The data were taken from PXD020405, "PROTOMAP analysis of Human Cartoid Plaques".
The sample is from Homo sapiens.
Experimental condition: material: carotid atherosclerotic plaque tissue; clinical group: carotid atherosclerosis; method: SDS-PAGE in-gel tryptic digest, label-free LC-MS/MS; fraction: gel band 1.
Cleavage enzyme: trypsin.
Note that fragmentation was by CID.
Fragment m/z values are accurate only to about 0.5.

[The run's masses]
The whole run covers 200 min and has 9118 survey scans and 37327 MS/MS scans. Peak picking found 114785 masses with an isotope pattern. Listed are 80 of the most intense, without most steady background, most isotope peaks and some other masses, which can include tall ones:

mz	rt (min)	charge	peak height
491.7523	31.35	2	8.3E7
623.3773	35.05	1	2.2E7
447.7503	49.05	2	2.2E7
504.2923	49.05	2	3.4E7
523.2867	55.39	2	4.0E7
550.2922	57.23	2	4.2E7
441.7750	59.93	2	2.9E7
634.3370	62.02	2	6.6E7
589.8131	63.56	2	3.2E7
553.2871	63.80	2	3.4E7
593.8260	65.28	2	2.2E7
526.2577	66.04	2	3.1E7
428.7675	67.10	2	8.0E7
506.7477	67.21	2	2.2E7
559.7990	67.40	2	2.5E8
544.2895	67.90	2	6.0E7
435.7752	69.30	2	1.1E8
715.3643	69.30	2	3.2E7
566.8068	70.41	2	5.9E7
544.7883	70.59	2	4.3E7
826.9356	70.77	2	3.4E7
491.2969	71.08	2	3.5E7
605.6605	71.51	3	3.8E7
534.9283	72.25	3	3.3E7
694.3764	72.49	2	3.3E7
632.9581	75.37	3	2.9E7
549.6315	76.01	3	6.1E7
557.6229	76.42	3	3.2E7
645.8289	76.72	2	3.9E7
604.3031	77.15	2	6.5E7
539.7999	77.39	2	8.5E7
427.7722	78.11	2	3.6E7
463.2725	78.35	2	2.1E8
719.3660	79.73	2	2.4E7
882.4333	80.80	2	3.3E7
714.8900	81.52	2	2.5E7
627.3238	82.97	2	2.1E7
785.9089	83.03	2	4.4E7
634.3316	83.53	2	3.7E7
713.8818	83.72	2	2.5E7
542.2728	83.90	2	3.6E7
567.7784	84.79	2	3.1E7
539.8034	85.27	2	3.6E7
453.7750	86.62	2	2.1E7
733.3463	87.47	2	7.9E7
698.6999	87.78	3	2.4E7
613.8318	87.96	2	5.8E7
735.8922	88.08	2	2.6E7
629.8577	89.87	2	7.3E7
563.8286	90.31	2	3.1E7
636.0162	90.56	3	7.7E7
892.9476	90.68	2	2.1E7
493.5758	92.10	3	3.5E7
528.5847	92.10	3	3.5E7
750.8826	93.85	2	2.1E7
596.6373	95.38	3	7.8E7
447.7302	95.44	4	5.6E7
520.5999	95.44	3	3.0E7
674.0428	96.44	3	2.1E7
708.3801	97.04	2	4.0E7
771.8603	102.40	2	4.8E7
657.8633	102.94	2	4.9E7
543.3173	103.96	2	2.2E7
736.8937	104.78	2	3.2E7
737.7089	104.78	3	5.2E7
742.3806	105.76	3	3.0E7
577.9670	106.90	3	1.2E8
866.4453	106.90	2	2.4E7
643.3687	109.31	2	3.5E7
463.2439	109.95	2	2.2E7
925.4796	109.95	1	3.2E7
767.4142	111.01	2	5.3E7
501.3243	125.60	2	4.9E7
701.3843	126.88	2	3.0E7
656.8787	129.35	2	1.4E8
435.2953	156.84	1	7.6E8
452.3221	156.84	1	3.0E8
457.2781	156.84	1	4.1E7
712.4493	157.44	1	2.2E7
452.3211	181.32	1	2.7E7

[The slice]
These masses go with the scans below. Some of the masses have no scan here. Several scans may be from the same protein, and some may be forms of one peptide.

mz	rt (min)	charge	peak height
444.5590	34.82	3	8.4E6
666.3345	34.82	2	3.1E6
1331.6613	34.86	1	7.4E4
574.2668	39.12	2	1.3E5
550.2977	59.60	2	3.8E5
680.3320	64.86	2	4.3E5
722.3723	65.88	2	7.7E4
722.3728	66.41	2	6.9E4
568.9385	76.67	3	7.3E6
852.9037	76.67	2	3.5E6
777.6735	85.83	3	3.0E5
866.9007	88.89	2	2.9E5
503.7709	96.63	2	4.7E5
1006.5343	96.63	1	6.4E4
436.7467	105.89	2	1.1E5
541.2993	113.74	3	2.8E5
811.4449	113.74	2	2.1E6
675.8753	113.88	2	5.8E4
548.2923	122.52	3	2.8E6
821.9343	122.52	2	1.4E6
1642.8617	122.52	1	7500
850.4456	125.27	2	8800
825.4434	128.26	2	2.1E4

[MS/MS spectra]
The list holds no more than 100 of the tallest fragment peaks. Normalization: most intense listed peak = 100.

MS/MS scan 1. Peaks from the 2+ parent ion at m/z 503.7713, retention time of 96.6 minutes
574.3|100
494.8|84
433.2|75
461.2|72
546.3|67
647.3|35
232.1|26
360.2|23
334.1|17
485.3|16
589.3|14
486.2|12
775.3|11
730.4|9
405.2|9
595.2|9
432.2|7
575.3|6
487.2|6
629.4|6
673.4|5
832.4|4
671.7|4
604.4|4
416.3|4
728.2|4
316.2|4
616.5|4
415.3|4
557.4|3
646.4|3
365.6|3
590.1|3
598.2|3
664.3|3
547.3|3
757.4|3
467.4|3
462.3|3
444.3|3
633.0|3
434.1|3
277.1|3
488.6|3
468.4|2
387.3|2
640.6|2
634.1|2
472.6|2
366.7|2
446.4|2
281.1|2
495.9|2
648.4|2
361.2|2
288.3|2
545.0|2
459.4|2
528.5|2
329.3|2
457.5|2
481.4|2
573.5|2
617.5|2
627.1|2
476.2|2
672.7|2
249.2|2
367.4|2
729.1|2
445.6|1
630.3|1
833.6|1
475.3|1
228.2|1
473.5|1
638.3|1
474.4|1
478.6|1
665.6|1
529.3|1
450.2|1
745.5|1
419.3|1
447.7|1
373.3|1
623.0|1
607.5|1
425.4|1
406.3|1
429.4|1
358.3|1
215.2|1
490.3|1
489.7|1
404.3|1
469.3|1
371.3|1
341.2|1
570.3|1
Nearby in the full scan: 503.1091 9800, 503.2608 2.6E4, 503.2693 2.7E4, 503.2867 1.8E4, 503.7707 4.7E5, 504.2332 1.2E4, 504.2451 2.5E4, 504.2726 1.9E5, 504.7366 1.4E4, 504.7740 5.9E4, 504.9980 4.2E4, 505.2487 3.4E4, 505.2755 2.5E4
Candidate sequences:
  (fo)-FTGVITQGR [fairly high, 90%]
Source protein: Adipocyte enhancer-binding protein 1 (AEBP1, Q8IUX7) (or a close relative)
Fragment matches: 574.3: y5, 494.8: prec-18^2, 433.2: b4, 461.2: y4, 546.3: b5, 647.3: b6, 232.1: y2, 360.2: y3, 334.1: b3, 775.3: b7, 730.4: y7, 405.2: a4, 575.3: y5 isotope, 629.4: b6-18, 673.4: y6, 832.4: b8, 316.2: b3-18, 557.4: y5-17, 547.3: b5 isotope, 757.4: b7-18, 462.3: y4 isotope, 434.1: b4 isotope, 277.1: b2, 648.4: b6 isotope, 361.2: y3 isotope, 630.3: b6-18 isotope

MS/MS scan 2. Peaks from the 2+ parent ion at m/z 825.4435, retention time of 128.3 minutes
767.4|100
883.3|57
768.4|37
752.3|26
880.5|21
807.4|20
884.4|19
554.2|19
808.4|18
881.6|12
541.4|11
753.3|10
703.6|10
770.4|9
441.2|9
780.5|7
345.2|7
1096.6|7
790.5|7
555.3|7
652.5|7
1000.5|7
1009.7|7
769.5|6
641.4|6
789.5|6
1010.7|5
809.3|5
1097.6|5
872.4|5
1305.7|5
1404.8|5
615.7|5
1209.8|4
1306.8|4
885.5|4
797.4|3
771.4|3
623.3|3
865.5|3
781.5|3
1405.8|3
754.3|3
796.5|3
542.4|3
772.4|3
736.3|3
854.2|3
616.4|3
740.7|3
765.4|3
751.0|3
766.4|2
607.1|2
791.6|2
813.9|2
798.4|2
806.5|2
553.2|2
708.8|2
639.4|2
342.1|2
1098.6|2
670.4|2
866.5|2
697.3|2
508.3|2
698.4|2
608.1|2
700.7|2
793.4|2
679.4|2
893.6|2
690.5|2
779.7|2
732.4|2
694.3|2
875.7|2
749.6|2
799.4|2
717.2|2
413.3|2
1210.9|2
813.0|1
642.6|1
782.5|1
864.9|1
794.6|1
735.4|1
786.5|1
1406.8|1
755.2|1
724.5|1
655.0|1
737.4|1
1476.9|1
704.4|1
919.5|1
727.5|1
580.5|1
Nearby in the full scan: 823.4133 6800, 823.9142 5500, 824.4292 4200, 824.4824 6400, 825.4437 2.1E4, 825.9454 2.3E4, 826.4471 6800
Candidate sequences:
  (fo)-DTPVLSELPEPVVAR [fairly high, 90%]
Source protein: Adipocyte enhancer-binding protein 1 (AEBP1, Q8IUX7)
Fragment matches: 767.4: y7, 883.3: b8, 768.4: y7 isotope, 752.3: b7-18, 880.5: y8, 884.4: b8 isotope, 554.2: b5, 881.6: y8 isotope, 541.4: y5, 753.3: b7-18 isotope, 703.6: y13^2, 770.4: b7, 441.2: b4, 345.2: y3, 1096.6: y10, 555.3: b5 isotope, 652.5: y6-18, 1009.7: y9, 641.4: b6, 1010.7: y9 isotope, 1097.6: y10 isotope, 1305.7: b12, 1404.8: b13, 1306.8: b12 isotope, 771.4: b7 isotope, 623.3: b6-18, 865.5: b8-18, 542.4: y5 isotope, 866.5: b8-18 isotope, 642.6: b6 isotope

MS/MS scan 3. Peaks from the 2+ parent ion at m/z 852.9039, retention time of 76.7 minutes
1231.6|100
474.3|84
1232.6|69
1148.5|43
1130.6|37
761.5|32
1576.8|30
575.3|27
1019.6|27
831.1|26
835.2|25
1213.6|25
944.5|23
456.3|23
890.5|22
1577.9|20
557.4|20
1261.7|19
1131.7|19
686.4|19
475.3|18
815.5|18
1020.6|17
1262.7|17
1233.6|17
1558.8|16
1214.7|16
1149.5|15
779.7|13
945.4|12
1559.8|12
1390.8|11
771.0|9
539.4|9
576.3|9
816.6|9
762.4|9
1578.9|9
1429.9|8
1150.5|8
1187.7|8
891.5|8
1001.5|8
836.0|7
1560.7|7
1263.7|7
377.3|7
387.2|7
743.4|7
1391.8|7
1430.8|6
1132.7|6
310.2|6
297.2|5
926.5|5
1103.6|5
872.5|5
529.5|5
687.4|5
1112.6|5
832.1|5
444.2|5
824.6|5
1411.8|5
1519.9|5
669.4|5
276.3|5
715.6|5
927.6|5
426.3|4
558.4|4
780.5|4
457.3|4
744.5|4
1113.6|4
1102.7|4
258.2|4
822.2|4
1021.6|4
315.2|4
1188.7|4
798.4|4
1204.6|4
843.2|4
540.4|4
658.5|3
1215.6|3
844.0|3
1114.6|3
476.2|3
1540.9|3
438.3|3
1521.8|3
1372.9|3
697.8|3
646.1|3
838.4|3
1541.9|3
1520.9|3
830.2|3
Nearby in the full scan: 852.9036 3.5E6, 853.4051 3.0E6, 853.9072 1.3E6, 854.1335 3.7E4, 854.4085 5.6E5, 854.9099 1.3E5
Candidate sequences:
  KGEELEEEWTPTEK [high, 99%]
Source protein: Adipocyte enhancer-binding protein 1 (AEBP1, Q8IUX7)
Fragment matches: 1231.6: b10, 474.3: y4, 1232.6: b10 isotope, 1148.5: y9, 1130.6: b9, 761.5: y6, 1576.8: y13, 575.3: y5, 1019.6: y8, 1213.6: b10-18, 944.5: b8, 456.3: y4-18, 890.5: y7, 1577.9: y13 isotope, 557.4: b5, 1261.7: y10, 1131.7: b9 isotope, 686.4: b6, 475.3: y4 isotope, 815.5: b7, 1020.6: y8 isotope, 1262.7: y10 isotope, 1558.8: b13, 1214.7: b10-18 isotope, 1149.5: y9 isotope, 945.4: b8 isotope, 1390.8: y11, 539.4: b5-18, 576.3: y5 isotope, 816.6: b7 isotope, 762.4: y6 isotope, 1429.9: b12, 891.5: y7 isotope, 1001.5: y8-18, 377.3: y3, 743.4: y6-18, 1391.8: y11 isotope, 1430.8: b12 isotope, 297.2: b3-18, 926.5: b8-18, 872.5: y7-18, 529.5: a5, 687.4: b6 isotope, 1112.6: b9-18, 444.2: b4, 1411.8: b12-18, 1519.9: y12, 669.4: b6-17, 276.3: y2, 426.3: b4-18, 258.2: y2-18, 315.2: b3, 798.4: b7-17, 658.5: a6, 1520.9: y12 isotope

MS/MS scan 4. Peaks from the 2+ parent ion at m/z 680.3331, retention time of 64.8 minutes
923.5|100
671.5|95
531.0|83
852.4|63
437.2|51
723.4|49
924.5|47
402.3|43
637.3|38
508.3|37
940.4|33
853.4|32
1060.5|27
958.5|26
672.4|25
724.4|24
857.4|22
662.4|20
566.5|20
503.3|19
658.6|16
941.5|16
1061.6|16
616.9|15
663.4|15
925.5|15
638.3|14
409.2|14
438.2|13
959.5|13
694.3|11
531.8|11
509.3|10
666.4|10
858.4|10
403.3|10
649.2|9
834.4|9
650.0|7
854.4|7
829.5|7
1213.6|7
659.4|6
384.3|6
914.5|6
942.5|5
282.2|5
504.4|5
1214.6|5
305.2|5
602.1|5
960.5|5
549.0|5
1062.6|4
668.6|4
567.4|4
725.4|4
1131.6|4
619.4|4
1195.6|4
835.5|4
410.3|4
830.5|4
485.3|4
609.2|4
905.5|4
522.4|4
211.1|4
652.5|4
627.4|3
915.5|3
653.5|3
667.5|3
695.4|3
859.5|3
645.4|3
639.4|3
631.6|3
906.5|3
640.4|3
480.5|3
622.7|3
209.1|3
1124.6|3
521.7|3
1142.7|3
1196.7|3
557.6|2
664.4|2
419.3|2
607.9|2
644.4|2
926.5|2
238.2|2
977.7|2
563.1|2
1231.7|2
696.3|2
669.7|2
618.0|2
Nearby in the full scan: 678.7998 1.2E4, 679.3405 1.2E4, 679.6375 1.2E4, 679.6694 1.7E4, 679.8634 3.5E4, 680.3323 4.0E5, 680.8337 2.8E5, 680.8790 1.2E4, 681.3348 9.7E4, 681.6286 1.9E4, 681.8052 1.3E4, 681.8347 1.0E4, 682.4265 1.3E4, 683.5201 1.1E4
Candidate sequences:
  (fo)-VTAHAEGYTPSAK [fairly high, 90%]
Source protein: Adipocyte enhancer-binding protein 1 (AEBP1, Q8IUX7)
Fragment matches: 923.5: y9, 671.5: prec-18^2, 531.0: y10^2, 852.4: y8, 437.2: b4, 723.4: y7, 924.5: y9 isotope, 402.3: y4, 637.3: b6, 508.3: b5, 940.4: b9-18, 853.4: y8 isotope, 1060.5: y10, 958.5: b9, 724.4: y7 isotope, 857.4: b8, 566.5: y11^2, 503.3: y5, 941.5: b9-18 isotope, 1061.6: y10 isotope, 616.9: y12^2, 638.3: b6 isotope, 409.2: a4, 438.2: b4 isotope, 959.5: b9 isotope, 694.3: b7, 509.3: b5 isotope, 666.4: y6, 858.4: b8 isotope, 403.3: y4 isotope, 834.4: y8-18, 1213.6: b12, 384.3: y4-18, 282.2: b3-18, 504.4: y5 isotope, 305.2: y3, 1131.6: y11, 1195.6: b12-18, 835.5: y8-18 isotope, 485.3: y5-18, 905.5: y9-18, 211.1: b2-18, 667.5: y6 isotope, 695.4: b7 isotope, 1124.6: b11-18, 1142.7: b11, 1196.7: b12-18 isotope, 419.3: b4-18

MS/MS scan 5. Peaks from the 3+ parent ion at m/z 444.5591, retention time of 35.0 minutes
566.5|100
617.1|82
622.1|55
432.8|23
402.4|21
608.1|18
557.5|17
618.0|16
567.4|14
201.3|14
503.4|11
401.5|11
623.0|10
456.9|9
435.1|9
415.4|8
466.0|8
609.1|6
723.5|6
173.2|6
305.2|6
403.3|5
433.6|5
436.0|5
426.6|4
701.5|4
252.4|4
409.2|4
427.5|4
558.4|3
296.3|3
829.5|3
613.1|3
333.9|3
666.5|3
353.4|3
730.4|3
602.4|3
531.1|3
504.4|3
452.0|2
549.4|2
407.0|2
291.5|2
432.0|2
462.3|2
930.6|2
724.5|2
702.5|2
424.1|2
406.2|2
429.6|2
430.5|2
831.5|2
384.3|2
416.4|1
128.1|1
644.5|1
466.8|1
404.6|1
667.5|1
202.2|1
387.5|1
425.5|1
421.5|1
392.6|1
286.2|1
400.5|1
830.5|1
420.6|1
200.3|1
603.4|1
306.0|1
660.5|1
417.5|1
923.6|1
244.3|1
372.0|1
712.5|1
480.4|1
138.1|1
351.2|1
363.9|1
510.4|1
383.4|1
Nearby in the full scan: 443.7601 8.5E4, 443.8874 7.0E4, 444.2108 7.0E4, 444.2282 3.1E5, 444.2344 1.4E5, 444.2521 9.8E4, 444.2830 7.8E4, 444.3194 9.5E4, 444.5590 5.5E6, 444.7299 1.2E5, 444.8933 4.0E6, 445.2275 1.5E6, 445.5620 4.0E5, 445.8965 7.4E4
Against scan 4, this peptide measures about 28.00 Da lighter. Recurring here: that scan's y4, y5, y7, y11^2 and y12^2. Moved by the same mass: scan 4's b4 to 409.2, b8 to 829.5, b9 to 930.6.
Candidate sequences:
  VTAHAEGYTPSAK [high, 99%]
Source protein: Adipocyte enhancer-binding protein 1 (AEBP1, Q8IUX7)
Fragment matches: 566.5: y11^2, 617.1: y12^2, 402.4: y4, 608.1: y12-18^2, 557.5: y11-18^2, 201.3: b2, 503.4: y5, 456.9: b9-18^2, 415.4: b8^2, 466.0: b9^2, 723.5: y7, 173.2: a2, 403.3: y4 isotope, 409.2: b4, 829.5: b8, 504.4: y5 isotope, 930.6: b9, 724.5: y7 isotope, 830.5: b8 isotope

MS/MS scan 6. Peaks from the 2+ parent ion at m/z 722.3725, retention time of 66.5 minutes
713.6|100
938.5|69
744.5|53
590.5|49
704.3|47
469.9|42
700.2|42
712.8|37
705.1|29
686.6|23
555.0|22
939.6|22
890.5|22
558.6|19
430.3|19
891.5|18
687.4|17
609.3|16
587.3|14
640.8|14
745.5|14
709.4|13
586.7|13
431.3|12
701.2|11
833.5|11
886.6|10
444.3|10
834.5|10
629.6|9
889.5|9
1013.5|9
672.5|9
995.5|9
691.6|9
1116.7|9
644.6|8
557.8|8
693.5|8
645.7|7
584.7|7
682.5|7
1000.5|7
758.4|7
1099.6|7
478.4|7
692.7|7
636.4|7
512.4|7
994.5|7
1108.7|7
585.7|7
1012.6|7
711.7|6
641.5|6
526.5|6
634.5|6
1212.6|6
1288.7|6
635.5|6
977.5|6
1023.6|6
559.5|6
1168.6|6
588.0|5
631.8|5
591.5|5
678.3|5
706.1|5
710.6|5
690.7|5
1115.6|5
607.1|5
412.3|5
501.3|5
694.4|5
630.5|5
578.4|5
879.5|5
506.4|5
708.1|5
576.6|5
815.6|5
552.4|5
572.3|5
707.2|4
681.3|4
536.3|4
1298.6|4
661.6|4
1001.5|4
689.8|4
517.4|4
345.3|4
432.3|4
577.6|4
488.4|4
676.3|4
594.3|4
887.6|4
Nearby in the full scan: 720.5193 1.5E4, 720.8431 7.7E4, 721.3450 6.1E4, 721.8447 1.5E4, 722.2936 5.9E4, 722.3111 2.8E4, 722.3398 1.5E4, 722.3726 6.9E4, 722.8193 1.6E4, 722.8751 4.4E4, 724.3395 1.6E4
Candidate sequences:
  YTAGIH(cam)GNEVLGR [medium, 75%]
Source protein: Adipocyte enhancer-binding protein 1 (AEBP1, Q8IUX7), if the peptide is right
Fragment matches: 713.6: prec-18^2, 938.5: y8, 744.5: y7, 590.5: y11^2, 469.9: y8^2, 700.2: b6, 555.0: y10^2, 939.6: y8 isotope, 745.5: y7 isotope, 701.2: b6 isotope, 444.3: y4, 682.5: b6-18, 1000.5: b9, 1099.6: b10, 1108.7: y10, 1212.6: b11, 506.4: b5, 1001.5: b9 isotope, 345.3: y3, 488.4: b5-18

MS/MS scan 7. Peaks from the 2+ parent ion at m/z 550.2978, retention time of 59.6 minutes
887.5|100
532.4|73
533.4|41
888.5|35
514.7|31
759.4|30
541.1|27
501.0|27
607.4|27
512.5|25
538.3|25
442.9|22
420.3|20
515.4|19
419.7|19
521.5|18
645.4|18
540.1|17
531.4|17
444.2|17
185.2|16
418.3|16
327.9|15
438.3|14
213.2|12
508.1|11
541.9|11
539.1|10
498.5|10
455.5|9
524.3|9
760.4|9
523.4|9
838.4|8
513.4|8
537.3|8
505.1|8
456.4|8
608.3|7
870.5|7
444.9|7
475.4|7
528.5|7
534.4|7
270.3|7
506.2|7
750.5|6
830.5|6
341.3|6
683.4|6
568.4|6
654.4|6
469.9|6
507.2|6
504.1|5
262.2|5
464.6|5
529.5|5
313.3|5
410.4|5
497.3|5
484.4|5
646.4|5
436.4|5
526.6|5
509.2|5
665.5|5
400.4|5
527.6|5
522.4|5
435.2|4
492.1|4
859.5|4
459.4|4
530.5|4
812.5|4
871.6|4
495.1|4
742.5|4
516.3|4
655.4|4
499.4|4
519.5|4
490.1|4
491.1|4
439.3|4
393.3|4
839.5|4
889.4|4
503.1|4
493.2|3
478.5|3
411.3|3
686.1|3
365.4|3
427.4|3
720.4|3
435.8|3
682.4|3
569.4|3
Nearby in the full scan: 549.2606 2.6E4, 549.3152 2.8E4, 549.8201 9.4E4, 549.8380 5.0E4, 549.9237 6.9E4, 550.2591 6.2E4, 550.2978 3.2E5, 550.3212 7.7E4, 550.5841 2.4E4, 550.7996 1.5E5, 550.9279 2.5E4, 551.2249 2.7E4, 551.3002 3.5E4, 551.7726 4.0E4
Candidate sequences:
  VLGANLNGGER [high, 99%]
Source protein: Adipocyte enhancer-binding protein 1 (AEBP1, Q8IUX7)
Fragment matches: 887.5: y9, 532.4: y5, 888.5: y9 isotope, 759.4: y7, 501.0: y10^2, 645.4: y6, 185.2: a2, 418.3: y4, 438.3: b5-17, 213.2: b2, 760.4: y7 isotope, 270.3: b3, 830.5: y8, 341.3: b4, 568.4: b6, 313.3: a4, 646.4: y6 isotope, 665.5: b7-17, 439.3: b5-17 isotope, 682.4: b7

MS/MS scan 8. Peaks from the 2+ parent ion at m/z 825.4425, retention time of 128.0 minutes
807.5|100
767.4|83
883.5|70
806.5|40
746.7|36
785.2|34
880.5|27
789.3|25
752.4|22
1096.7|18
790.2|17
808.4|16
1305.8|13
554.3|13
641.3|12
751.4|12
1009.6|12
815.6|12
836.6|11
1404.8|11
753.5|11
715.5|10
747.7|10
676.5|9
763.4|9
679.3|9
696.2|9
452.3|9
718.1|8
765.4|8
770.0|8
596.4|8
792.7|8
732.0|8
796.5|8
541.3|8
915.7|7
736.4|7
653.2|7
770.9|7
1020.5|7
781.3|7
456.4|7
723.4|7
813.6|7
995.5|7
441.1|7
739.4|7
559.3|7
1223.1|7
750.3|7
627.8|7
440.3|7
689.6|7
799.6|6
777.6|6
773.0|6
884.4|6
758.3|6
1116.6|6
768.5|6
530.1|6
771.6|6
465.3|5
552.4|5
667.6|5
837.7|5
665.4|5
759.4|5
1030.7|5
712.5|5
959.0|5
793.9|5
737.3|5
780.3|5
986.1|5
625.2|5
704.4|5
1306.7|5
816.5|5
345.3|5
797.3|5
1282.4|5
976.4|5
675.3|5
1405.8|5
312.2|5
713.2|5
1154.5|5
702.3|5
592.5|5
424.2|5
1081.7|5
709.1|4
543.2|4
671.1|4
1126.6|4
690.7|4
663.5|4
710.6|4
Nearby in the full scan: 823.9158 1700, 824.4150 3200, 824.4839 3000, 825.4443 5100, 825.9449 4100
Same precursor as scan 2 and at about the same time. Shared peaks include that scan's b12, b13, y3, y5, y7, y8, y9 and y10.
Candidate sequences:
  (fo)-DTPVLSELPEPVVAR [fairly high, 85%]
Source protein: Adipocyte enhancer-binding protein 1 (AEBP1, Q8IUX7)
Fragment matches: 767.4: y7, 883.5: b8, 880.5: y8, 752.4: b7-18, 1096.7: y10, 1305.8: b12, 554.3: b5, 641.3: b6, 1009.6: y9, 1404.8: b13, 753.5: b7-18 isotope, 596.4: y11-18^2, 541.3: y5, 441.1: b4, 884.4: b8 isotope, 768.5: y7 isotope, 1306.7: b12 isotope, 345.3: y3

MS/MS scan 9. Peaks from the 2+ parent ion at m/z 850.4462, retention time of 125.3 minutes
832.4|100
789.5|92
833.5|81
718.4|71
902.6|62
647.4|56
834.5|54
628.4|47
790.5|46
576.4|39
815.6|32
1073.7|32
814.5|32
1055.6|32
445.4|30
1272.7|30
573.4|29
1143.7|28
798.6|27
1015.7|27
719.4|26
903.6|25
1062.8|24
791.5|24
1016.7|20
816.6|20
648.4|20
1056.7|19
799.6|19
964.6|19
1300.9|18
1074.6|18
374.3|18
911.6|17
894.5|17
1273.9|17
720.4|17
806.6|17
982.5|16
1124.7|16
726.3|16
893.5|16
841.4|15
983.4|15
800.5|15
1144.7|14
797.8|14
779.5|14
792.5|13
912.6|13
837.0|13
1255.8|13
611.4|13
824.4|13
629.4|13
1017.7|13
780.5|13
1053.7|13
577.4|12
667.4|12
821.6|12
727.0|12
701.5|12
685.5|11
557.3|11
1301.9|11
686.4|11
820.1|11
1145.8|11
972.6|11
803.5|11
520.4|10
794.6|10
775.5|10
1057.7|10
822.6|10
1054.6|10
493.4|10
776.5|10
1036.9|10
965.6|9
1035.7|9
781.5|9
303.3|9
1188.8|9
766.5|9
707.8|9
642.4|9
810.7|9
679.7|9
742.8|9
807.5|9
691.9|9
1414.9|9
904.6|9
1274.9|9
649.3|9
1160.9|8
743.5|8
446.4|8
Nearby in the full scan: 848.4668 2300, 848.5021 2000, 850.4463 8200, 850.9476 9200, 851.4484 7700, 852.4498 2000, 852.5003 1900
Candidate sequences: none found

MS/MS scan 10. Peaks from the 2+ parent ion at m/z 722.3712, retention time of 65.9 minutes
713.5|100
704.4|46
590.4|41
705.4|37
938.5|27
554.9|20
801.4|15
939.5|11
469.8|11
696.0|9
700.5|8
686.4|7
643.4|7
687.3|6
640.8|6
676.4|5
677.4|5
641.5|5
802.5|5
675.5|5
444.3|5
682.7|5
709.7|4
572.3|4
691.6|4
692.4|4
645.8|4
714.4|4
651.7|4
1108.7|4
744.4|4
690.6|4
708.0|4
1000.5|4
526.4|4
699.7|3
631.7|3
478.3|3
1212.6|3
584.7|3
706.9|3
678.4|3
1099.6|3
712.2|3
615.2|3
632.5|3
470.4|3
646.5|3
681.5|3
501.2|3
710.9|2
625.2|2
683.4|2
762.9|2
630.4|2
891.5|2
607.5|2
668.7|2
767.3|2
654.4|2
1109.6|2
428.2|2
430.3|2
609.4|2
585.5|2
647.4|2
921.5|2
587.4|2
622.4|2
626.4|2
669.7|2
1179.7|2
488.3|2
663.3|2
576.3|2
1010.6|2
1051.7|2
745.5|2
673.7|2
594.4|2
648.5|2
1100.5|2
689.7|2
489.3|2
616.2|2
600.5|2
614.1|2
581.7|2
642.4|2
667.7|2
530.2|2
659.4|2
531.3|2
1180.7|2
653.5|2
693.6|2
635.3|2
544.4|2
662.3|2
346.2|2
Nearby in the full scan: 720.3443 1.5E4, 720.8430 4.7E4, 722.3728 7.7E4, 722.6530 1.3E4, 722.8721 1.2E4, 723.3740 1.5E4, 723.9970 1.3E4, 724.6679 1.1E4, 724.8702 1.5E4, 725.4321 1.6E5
Candidate sequences:
  YTAGIHGNE(cam)VLGR [fairly high, 90%]
Source protein: Adipocyte enhancer-binding protein 1 (AEBP1, Q8IUX7)
Fragment matches: 713.5: prec-18^2, 590.4: y11^2, 938.5: y8, 554.9: y10^2, 801.4: y7, 939.5: y8 isotope, 469.8: y8^2, 700.5: b7, 643.4: b6, 802.5: y7 isotope, 444.3: y4, 1108.7: y10, 744.4: y6, 1000.5: b9, 478.3: a5, 1212.6: b11, 1099.6: b10, 630.4: y5, 1109.6: y10 isotope, 745.5: y6 isotope, 1100.5: b10 isotope

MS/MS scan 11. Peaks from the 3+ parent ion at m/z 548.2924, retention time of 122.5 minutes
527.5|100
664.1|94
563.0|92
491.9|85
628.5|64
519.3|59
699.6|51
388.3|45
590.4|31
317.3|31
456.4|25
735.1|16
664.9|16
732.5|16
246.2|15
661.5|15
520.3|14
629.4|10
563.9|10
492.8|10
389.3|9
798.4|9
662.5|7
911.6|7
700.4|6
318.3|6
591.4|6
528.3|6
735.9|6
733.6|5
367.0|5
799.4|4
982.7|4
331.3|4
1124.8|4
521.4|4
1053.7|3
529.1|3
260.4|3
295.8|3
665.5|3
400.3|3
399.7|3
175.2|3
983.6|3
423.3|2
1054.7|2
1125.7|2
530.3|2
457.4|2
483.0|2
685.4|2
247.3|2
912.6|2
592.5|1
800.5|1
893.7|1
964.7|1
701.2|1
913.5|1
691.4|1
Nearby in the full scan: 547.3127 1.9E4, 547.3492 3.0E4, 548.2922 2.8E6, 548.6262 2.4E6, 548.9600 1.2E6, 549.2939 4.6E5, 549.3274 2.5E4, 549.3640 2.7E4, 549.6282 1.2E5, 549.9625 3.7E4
Candidate sequences:
  TPTQEQLLAAAMAAAR [high, 99%]
Source protein: Adipocyte enhancer-binding protein 1 (AEBP1, Q8IUX7)
Fragment matches: 527.5: b10^2, 664.1: b13^2, 563.0: b11^2, 491.9: b9^2, 628.5: b12^2, 519.3: y5, 699.6: b14^2, 388.3: y4, 590.4: y6, 317.3: y3, 456.4: b8^2, 735.1: b15^2, 732.5: y8, 246.2: y2, 661.5: y7, 520.3: y5 isotope, 389.3: y4 isotope, 798.4: b7, 662.5: y7 isotope, 911.6: b8, 591.4: y6 isotope, 733.6: y8 isotope, 367.0: y8^2, 799.4: b7 isotope, 982.7: b9, 331.3: y7^2, 1124.8: b11, 1053.7: b10, 260.4: y5^2, 295.8: y6^2, 175.2: y1, 983.6: b9 isotope, 423.3: y9^2, 1054.7: b10 isotope, 1125.7: b11 isotope, 912.6: b8 isotope

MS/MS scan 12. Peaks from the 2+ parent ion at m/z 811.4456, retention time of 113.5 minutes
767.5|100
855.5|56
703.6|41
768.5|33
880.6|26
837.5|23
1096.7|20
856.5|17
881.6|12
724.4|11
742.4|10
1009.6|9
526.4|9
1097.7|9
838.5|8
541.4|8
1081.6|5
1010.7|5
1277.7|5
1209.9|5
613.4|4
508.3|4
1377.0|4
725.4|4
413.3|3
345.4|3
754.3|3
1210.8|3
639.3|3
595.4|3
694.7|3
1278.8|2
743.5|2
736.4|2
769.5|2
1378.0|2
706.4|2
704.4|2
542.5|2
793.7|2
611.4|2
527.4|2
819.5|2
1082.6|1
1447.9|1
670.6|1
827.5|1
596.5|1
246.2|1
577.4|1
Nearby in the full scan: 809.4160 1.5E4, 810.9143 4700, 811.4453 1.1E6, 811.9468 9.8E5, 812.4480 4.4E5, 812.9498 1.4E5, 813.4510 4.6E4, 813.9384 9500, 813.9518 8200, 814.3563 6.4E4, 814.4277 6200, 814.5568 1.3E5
Relative to scan 8, the neutral mass is about 27.99 Da lighter. Shared peaks include scan 8's y3, y5, y7, y8, y9 and y10. Moved by the same mass: that scan's b4 to 413.3, b5 to 526.4, b6 to 613.4, b8 to 855.5, b12 to 1277.7.
Candidate sequences:
  DTPVLSELPEPVVAR [high, 99%]
Source protein: Adipocyte enhancer-binding protein 1 (AEBP1, Q8IUX7)
Fragment matches: 767.5: y7, 855.5: b8, 703.6: y13^2, 768.5: y7 isotope, 880.6: y8, 837.5: b8-18, 1096.7: y10, 856.5: b8 isotope, 881.6: y8 isotope, 724.4: b7-18, 742.4: b7, 1009.6: y9, 526.4: b5, 1097.7: y10 isotope, 838.5: b8-18 isotope, 541.4: y5, 1081.6: b10, 1010.7: y9 isotope, 1277.7: b12, 1209.9: y11, 613.4: b6, 508.3: b5-18, 1377.0: b13, 413.3: b4, 345.4: y3, 754.3: y14^2, 1210.8: y11 isotope, 595.4: b6-18, 1278.8: b12 isotope, 743.5: b7 isotope, 1378.0: b13 isotope, 542.5: y5 isotope, 527.4: b5 isotope, 1082.6: b10 isotope, 1447.9: b14, 596.5: b6-18 isotope, 246.2: y2

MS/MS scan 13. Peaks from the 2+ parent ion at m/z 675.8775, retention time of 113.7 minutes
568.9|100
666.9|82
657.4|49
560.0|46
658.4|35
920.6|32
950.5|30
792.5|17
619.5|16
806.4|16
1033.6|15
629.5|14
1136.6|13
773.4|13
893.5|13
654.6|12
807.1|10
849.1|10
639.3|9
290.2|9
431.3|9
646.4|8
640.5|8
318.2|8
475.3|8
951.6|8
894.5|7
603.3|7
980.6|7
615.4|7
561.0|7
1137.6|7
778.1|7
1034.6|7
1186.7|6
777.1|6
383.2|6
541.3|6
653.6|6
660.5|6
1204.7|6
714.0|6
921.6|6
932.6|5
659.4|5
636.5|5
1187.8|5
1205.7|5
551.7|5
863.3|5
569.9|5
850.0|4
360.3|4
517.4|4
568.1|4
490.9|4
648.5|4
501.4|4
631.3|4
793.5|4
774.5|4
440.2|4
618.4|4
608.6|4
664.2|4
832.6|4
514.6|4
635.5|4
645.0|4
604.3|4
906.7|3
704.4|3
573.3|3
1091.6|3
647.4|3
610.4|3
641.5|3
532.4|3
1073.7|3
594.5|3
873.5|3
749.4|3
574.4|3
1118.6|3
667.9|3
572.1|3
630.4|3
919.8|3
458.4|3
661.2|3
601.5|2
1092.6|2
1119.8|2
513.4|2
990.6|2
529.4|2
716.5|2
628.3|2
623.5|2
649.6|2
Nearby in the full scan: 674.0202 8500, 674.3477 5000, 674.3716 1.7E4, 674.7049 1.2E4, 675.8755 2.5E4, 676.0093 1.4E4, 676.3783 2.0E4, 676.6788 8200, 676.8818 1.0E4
Candidate sequences:
  LTWGTYQQLLK [high, 99%]
Source protein: Golgi-associated kinase 1B (GASK1B, Q6UWH4)
Fragment matches: 568.9: y9^2, 666.9: prec-18^2, 560.0: y9-18^2, 950.5: y8, 792.5: y6, 619.5: y10^2, 629.5: y5, 1136.6: y9, 893.5: y7, 951.6: y8 isotope, 894.5: y7 isotope, 1137.6: y9 isotope, 383.2: b3-18, 541.3: b5-18, 1204.7: b10, 932.6: y8-18, 1205.7: b10 isotope, 501.4: y4, 793.5: y6 isotope, 440.2: b4-18, 704.4: b6-18, 1091.6: b9, 1118.6: y9-18, 630.4: y5 isotope, 1092.6: b9 isotope, 1119.8: y9-18 isotope

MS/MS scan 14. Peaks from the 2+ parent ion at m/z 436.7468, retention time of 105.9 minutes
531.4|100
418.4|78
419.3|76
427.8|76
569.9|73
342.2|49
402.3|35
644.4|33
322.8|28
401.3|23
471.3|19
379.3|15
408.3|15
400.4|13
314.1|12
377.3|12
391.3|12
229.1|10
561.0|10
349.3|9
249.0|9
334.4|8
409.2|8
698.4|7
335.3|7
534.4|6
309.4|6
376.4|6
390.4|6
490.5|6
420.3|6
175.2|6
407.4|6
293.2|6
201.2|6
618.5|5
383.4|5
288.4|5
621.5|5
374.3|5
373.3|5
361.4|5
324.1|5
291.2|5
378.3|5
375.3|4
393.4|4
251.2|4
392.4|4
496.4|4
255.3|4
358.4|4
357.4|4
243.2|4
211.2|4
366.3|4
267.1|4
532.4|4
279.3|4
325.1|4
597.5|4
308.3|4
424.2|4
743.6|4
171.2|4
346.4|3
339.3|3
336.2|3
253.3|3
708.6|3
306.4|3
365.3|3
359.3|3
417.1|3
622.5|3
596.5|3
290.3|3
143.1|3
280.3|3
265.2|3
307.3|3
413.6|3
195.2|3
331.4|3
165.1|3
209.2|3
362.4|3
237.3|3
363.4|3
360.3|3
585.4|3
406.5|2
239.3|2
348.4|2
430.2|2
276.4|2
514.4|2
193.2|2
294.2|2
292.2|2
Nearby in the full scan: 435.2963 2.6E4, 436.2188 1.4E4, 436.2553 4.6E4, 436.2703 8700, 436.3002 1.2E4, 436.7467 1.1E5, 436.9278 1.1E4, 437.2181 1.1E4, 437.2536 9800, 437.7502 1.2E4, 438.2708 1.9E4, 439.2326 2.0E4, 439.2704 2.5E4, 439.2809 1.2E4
Candidate sequences:
  (fo)-TVLENLR [medium, 80%]
  LDLEGIGR [very low, 5%]
Source protein: Sialic acid-binding Ig-like lectin 16 (SIGLEC16, A6NMB1), if the peptide is right
Fragment matches, taking the likeliest candidate: 531.4: y4, 427.8: prec-18^2, 342.2: b3, 402.3: y3, 644.4: y5, 322.8: y5^2, 471.3: b4, 229.1: b2, 698.4: b6, 175.2: y1, 201.2: a2, 211.2: b2-18, 532.4: y4 isotope, 743.6: y6, 585.4: b5

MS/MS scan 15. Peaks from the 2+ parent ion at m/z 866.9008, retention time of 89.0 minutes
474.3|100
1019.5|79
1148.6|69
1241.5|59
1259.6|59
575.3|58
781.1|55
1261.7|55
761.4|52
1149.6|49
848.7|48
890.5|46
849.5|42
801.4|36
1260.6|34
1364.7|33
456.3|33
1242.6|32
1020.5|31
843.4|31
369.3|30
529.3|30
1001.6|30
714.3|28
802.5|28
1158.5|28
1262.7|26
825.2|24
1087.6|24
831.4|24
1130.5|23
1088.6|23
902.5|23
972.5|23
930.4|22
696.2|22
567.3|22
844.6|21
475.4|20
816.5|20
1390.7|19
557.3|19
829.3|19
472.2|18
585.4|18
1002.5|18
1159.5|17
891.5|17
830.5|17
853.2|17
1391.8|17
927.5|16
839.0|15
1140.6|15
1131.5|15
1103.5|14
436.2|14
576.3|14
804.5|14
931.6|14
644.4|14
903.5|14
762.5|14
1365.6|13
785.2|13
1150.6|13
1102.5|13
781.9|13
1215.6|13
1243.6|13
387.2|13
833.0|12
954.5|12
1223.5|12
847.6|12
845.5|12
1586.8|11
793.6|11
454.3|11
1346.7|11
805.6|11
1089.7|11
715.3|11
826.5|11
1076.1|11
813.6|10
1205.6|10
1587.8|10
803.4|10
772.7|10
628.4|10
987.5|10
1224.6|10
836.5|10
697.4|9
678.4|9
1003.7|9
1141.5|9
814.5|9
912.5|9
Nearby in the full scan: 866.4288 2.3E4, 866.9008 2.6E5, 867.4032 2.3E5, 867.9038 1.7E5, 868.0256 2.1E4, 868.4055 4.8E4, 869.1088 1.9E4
Relative to scan 3, the neutral mass is about 27.99 Da heavier. Recurring here: scan 3's y4, y5, y6, y7, y8, y9, y10 and y11. Shifted by that mass: scan 3's b4 to 472.2, b5 to 585.4, b6 to 714.3, b7 to 843.4, b8 to 972.5.
Candidate sequences:
  (fo)-KGEELEEEWTPTEK [medium, 70%]
  K(fo)GEELEEEWTPTEK [very low, 10%]
Source protein: Adipocyte enhancer-binding protein 1 (AEBP1, Q8IUX7), if the peptide is right
Fragment matches, taking the likeliest candidate: 474.3: y4, 1019.5: y8, 1148.6: y9, 1241.5: b10-18, 1259.6: b10, 575.3: y5, 1261.7: y10, 761.4: y6, 1149.6: y9 isotope, 890.5: y7, 1260.6: b10 isotope, 456.3: y4-18, 1242.6: b10-18 isotope, 1020.5: y8 isotope, 843.4: b7, 714.3: b6, 1158.5: b9, 1262.7: y10 isotope, 1130.5: y9-18 or a9, 972.5: b8, 567.3: b5-18, 844.6: b7 isotope, 475.4: y4 isotope, 1390.7: y11, 557.3: a5 or y5-18, 472.2: b4, 585.4: b5, 1159.5: b9 isotope, 891.5: y7 isotope, 1391.8: y11 isotope, 1140.6: b9-18, 576.3: y5 isotope, 762.5: y6 isotope, 954.5: b8-18, 1586.8: b13, 454.3: b4-18, 715.3: b6 isotope, 1587.8: b13 isotope

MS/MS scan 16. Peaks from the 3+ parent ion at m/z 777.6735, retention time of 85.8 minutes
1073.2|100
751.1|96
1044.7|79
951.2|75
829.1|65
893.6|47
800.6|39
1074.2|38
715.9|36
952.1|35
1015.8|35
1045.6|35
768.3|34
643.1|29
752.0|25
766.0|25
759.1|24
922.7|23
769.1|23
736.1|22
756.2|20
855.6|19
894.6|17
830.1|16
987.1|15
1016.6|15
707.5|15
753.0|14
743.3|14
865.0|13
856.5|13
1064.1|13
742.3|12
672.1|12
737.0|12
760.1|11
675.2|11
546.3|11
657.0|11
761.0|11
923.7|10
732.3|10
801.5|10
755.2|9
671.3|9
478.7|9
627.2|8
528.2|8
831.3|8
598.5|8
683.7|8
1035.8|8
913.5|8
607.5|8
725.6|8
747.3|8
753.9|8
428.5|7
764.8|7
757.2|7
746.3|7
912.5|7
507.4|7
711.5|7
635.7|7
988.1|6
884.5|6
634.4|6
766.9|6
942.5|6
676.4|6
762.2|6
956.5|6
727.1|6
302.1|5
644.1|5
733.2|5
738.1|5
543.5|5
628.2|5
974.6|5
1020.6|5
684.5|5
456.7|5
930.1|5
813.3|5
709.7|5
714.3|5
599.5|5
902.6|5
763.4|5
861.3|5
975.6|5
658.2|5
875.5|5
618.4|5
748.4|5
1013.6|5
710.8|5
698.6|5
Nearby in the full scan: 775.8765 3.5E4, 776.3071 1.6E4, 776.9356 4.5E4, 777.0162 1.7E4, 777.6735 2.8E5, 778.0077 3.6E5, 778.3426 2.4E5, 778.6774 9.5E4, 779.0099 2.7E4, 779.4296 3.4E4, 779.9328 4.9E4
Candidate sequences: no peptide assigned

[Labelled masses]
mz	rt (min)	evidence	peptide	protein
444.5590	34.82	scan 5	VTAHAEGYTPSAK	AEBP1
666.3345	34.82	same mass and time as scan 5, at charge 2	VTAHAEGYTPSAK	AEBP1
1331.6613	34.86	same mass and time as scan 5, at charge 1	VTAHAEGYTPSAK	AEBP1
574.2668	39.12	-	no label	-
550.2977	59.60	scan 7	VLGANLNGGER	AEBP1
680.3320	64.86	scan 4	(fo)-VTAHAEGYTPSAK	AEBP1
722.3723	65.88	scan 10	YTAGIHGNE(cam)VLGR	AEBP1
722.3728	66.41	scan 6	YTAGIH(cam)GNEVLGR (uncertain)	AEBP1, if the peptide is right
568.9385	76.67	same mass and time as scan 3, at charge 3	KGEELEEEWTPTEK	AEBP1
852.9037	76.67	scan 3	KGEELEEEWTPTEK	AEBP1
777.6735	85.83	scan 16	no label	-
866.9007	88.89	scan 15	(fo)-KGEELEEEWTPTEK (uncertain)	AEBP1, if the peptide is right
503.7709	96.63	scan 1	(fo)-FTGVITQGR	AEBP1 (or a close relative)
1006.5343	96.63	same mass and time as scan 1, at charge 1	(fo)-FTGVITQGR	AEBP1 (or a close relative)
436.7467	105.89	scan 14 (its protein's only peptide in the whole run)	(fo)-TVLENLR (uncertain)	SIGLEC16, if the peptide is right (rests on one peptide)
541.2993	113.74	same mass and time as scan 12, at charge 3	DTPVLSELPEPVVAR	AEBP1
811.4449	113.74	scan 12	DTPVLSELPEPVVAR	AEBP1
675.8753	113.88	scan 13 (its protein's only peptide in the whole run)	LTWGTYQQLLK	GASK1B (rests on one peptide)
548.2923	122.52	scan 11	TPTQEQLLAAAMAAAR	AEBP1
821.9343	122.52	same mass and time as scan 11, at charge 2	TPTQEQLLAAAMAAAR	AEBP1
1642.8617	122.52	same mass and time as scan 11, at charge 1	TPTQEQLLAAAMAAAR	AEBP1
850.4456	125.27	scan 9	no label	-
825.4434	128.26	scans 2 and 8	(fo)-DTPVLSELPEPVVAR	AEBP1

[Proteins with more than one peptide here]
- Scans 1, 2, 3, 4, 5, 7, 8, 10, 11 and 12: 7 peptides of Adipocyte enhancer-binding protein 1 (AEBP1, Q8IUX7). These scans cover residues 369-382, 454-462, 504-518, 620-632, 757-767, 778-793 and 953-965 of its 1158 residues. 1 of the peptides could also come from a close relative. Scans 6 and 15 may belong here too.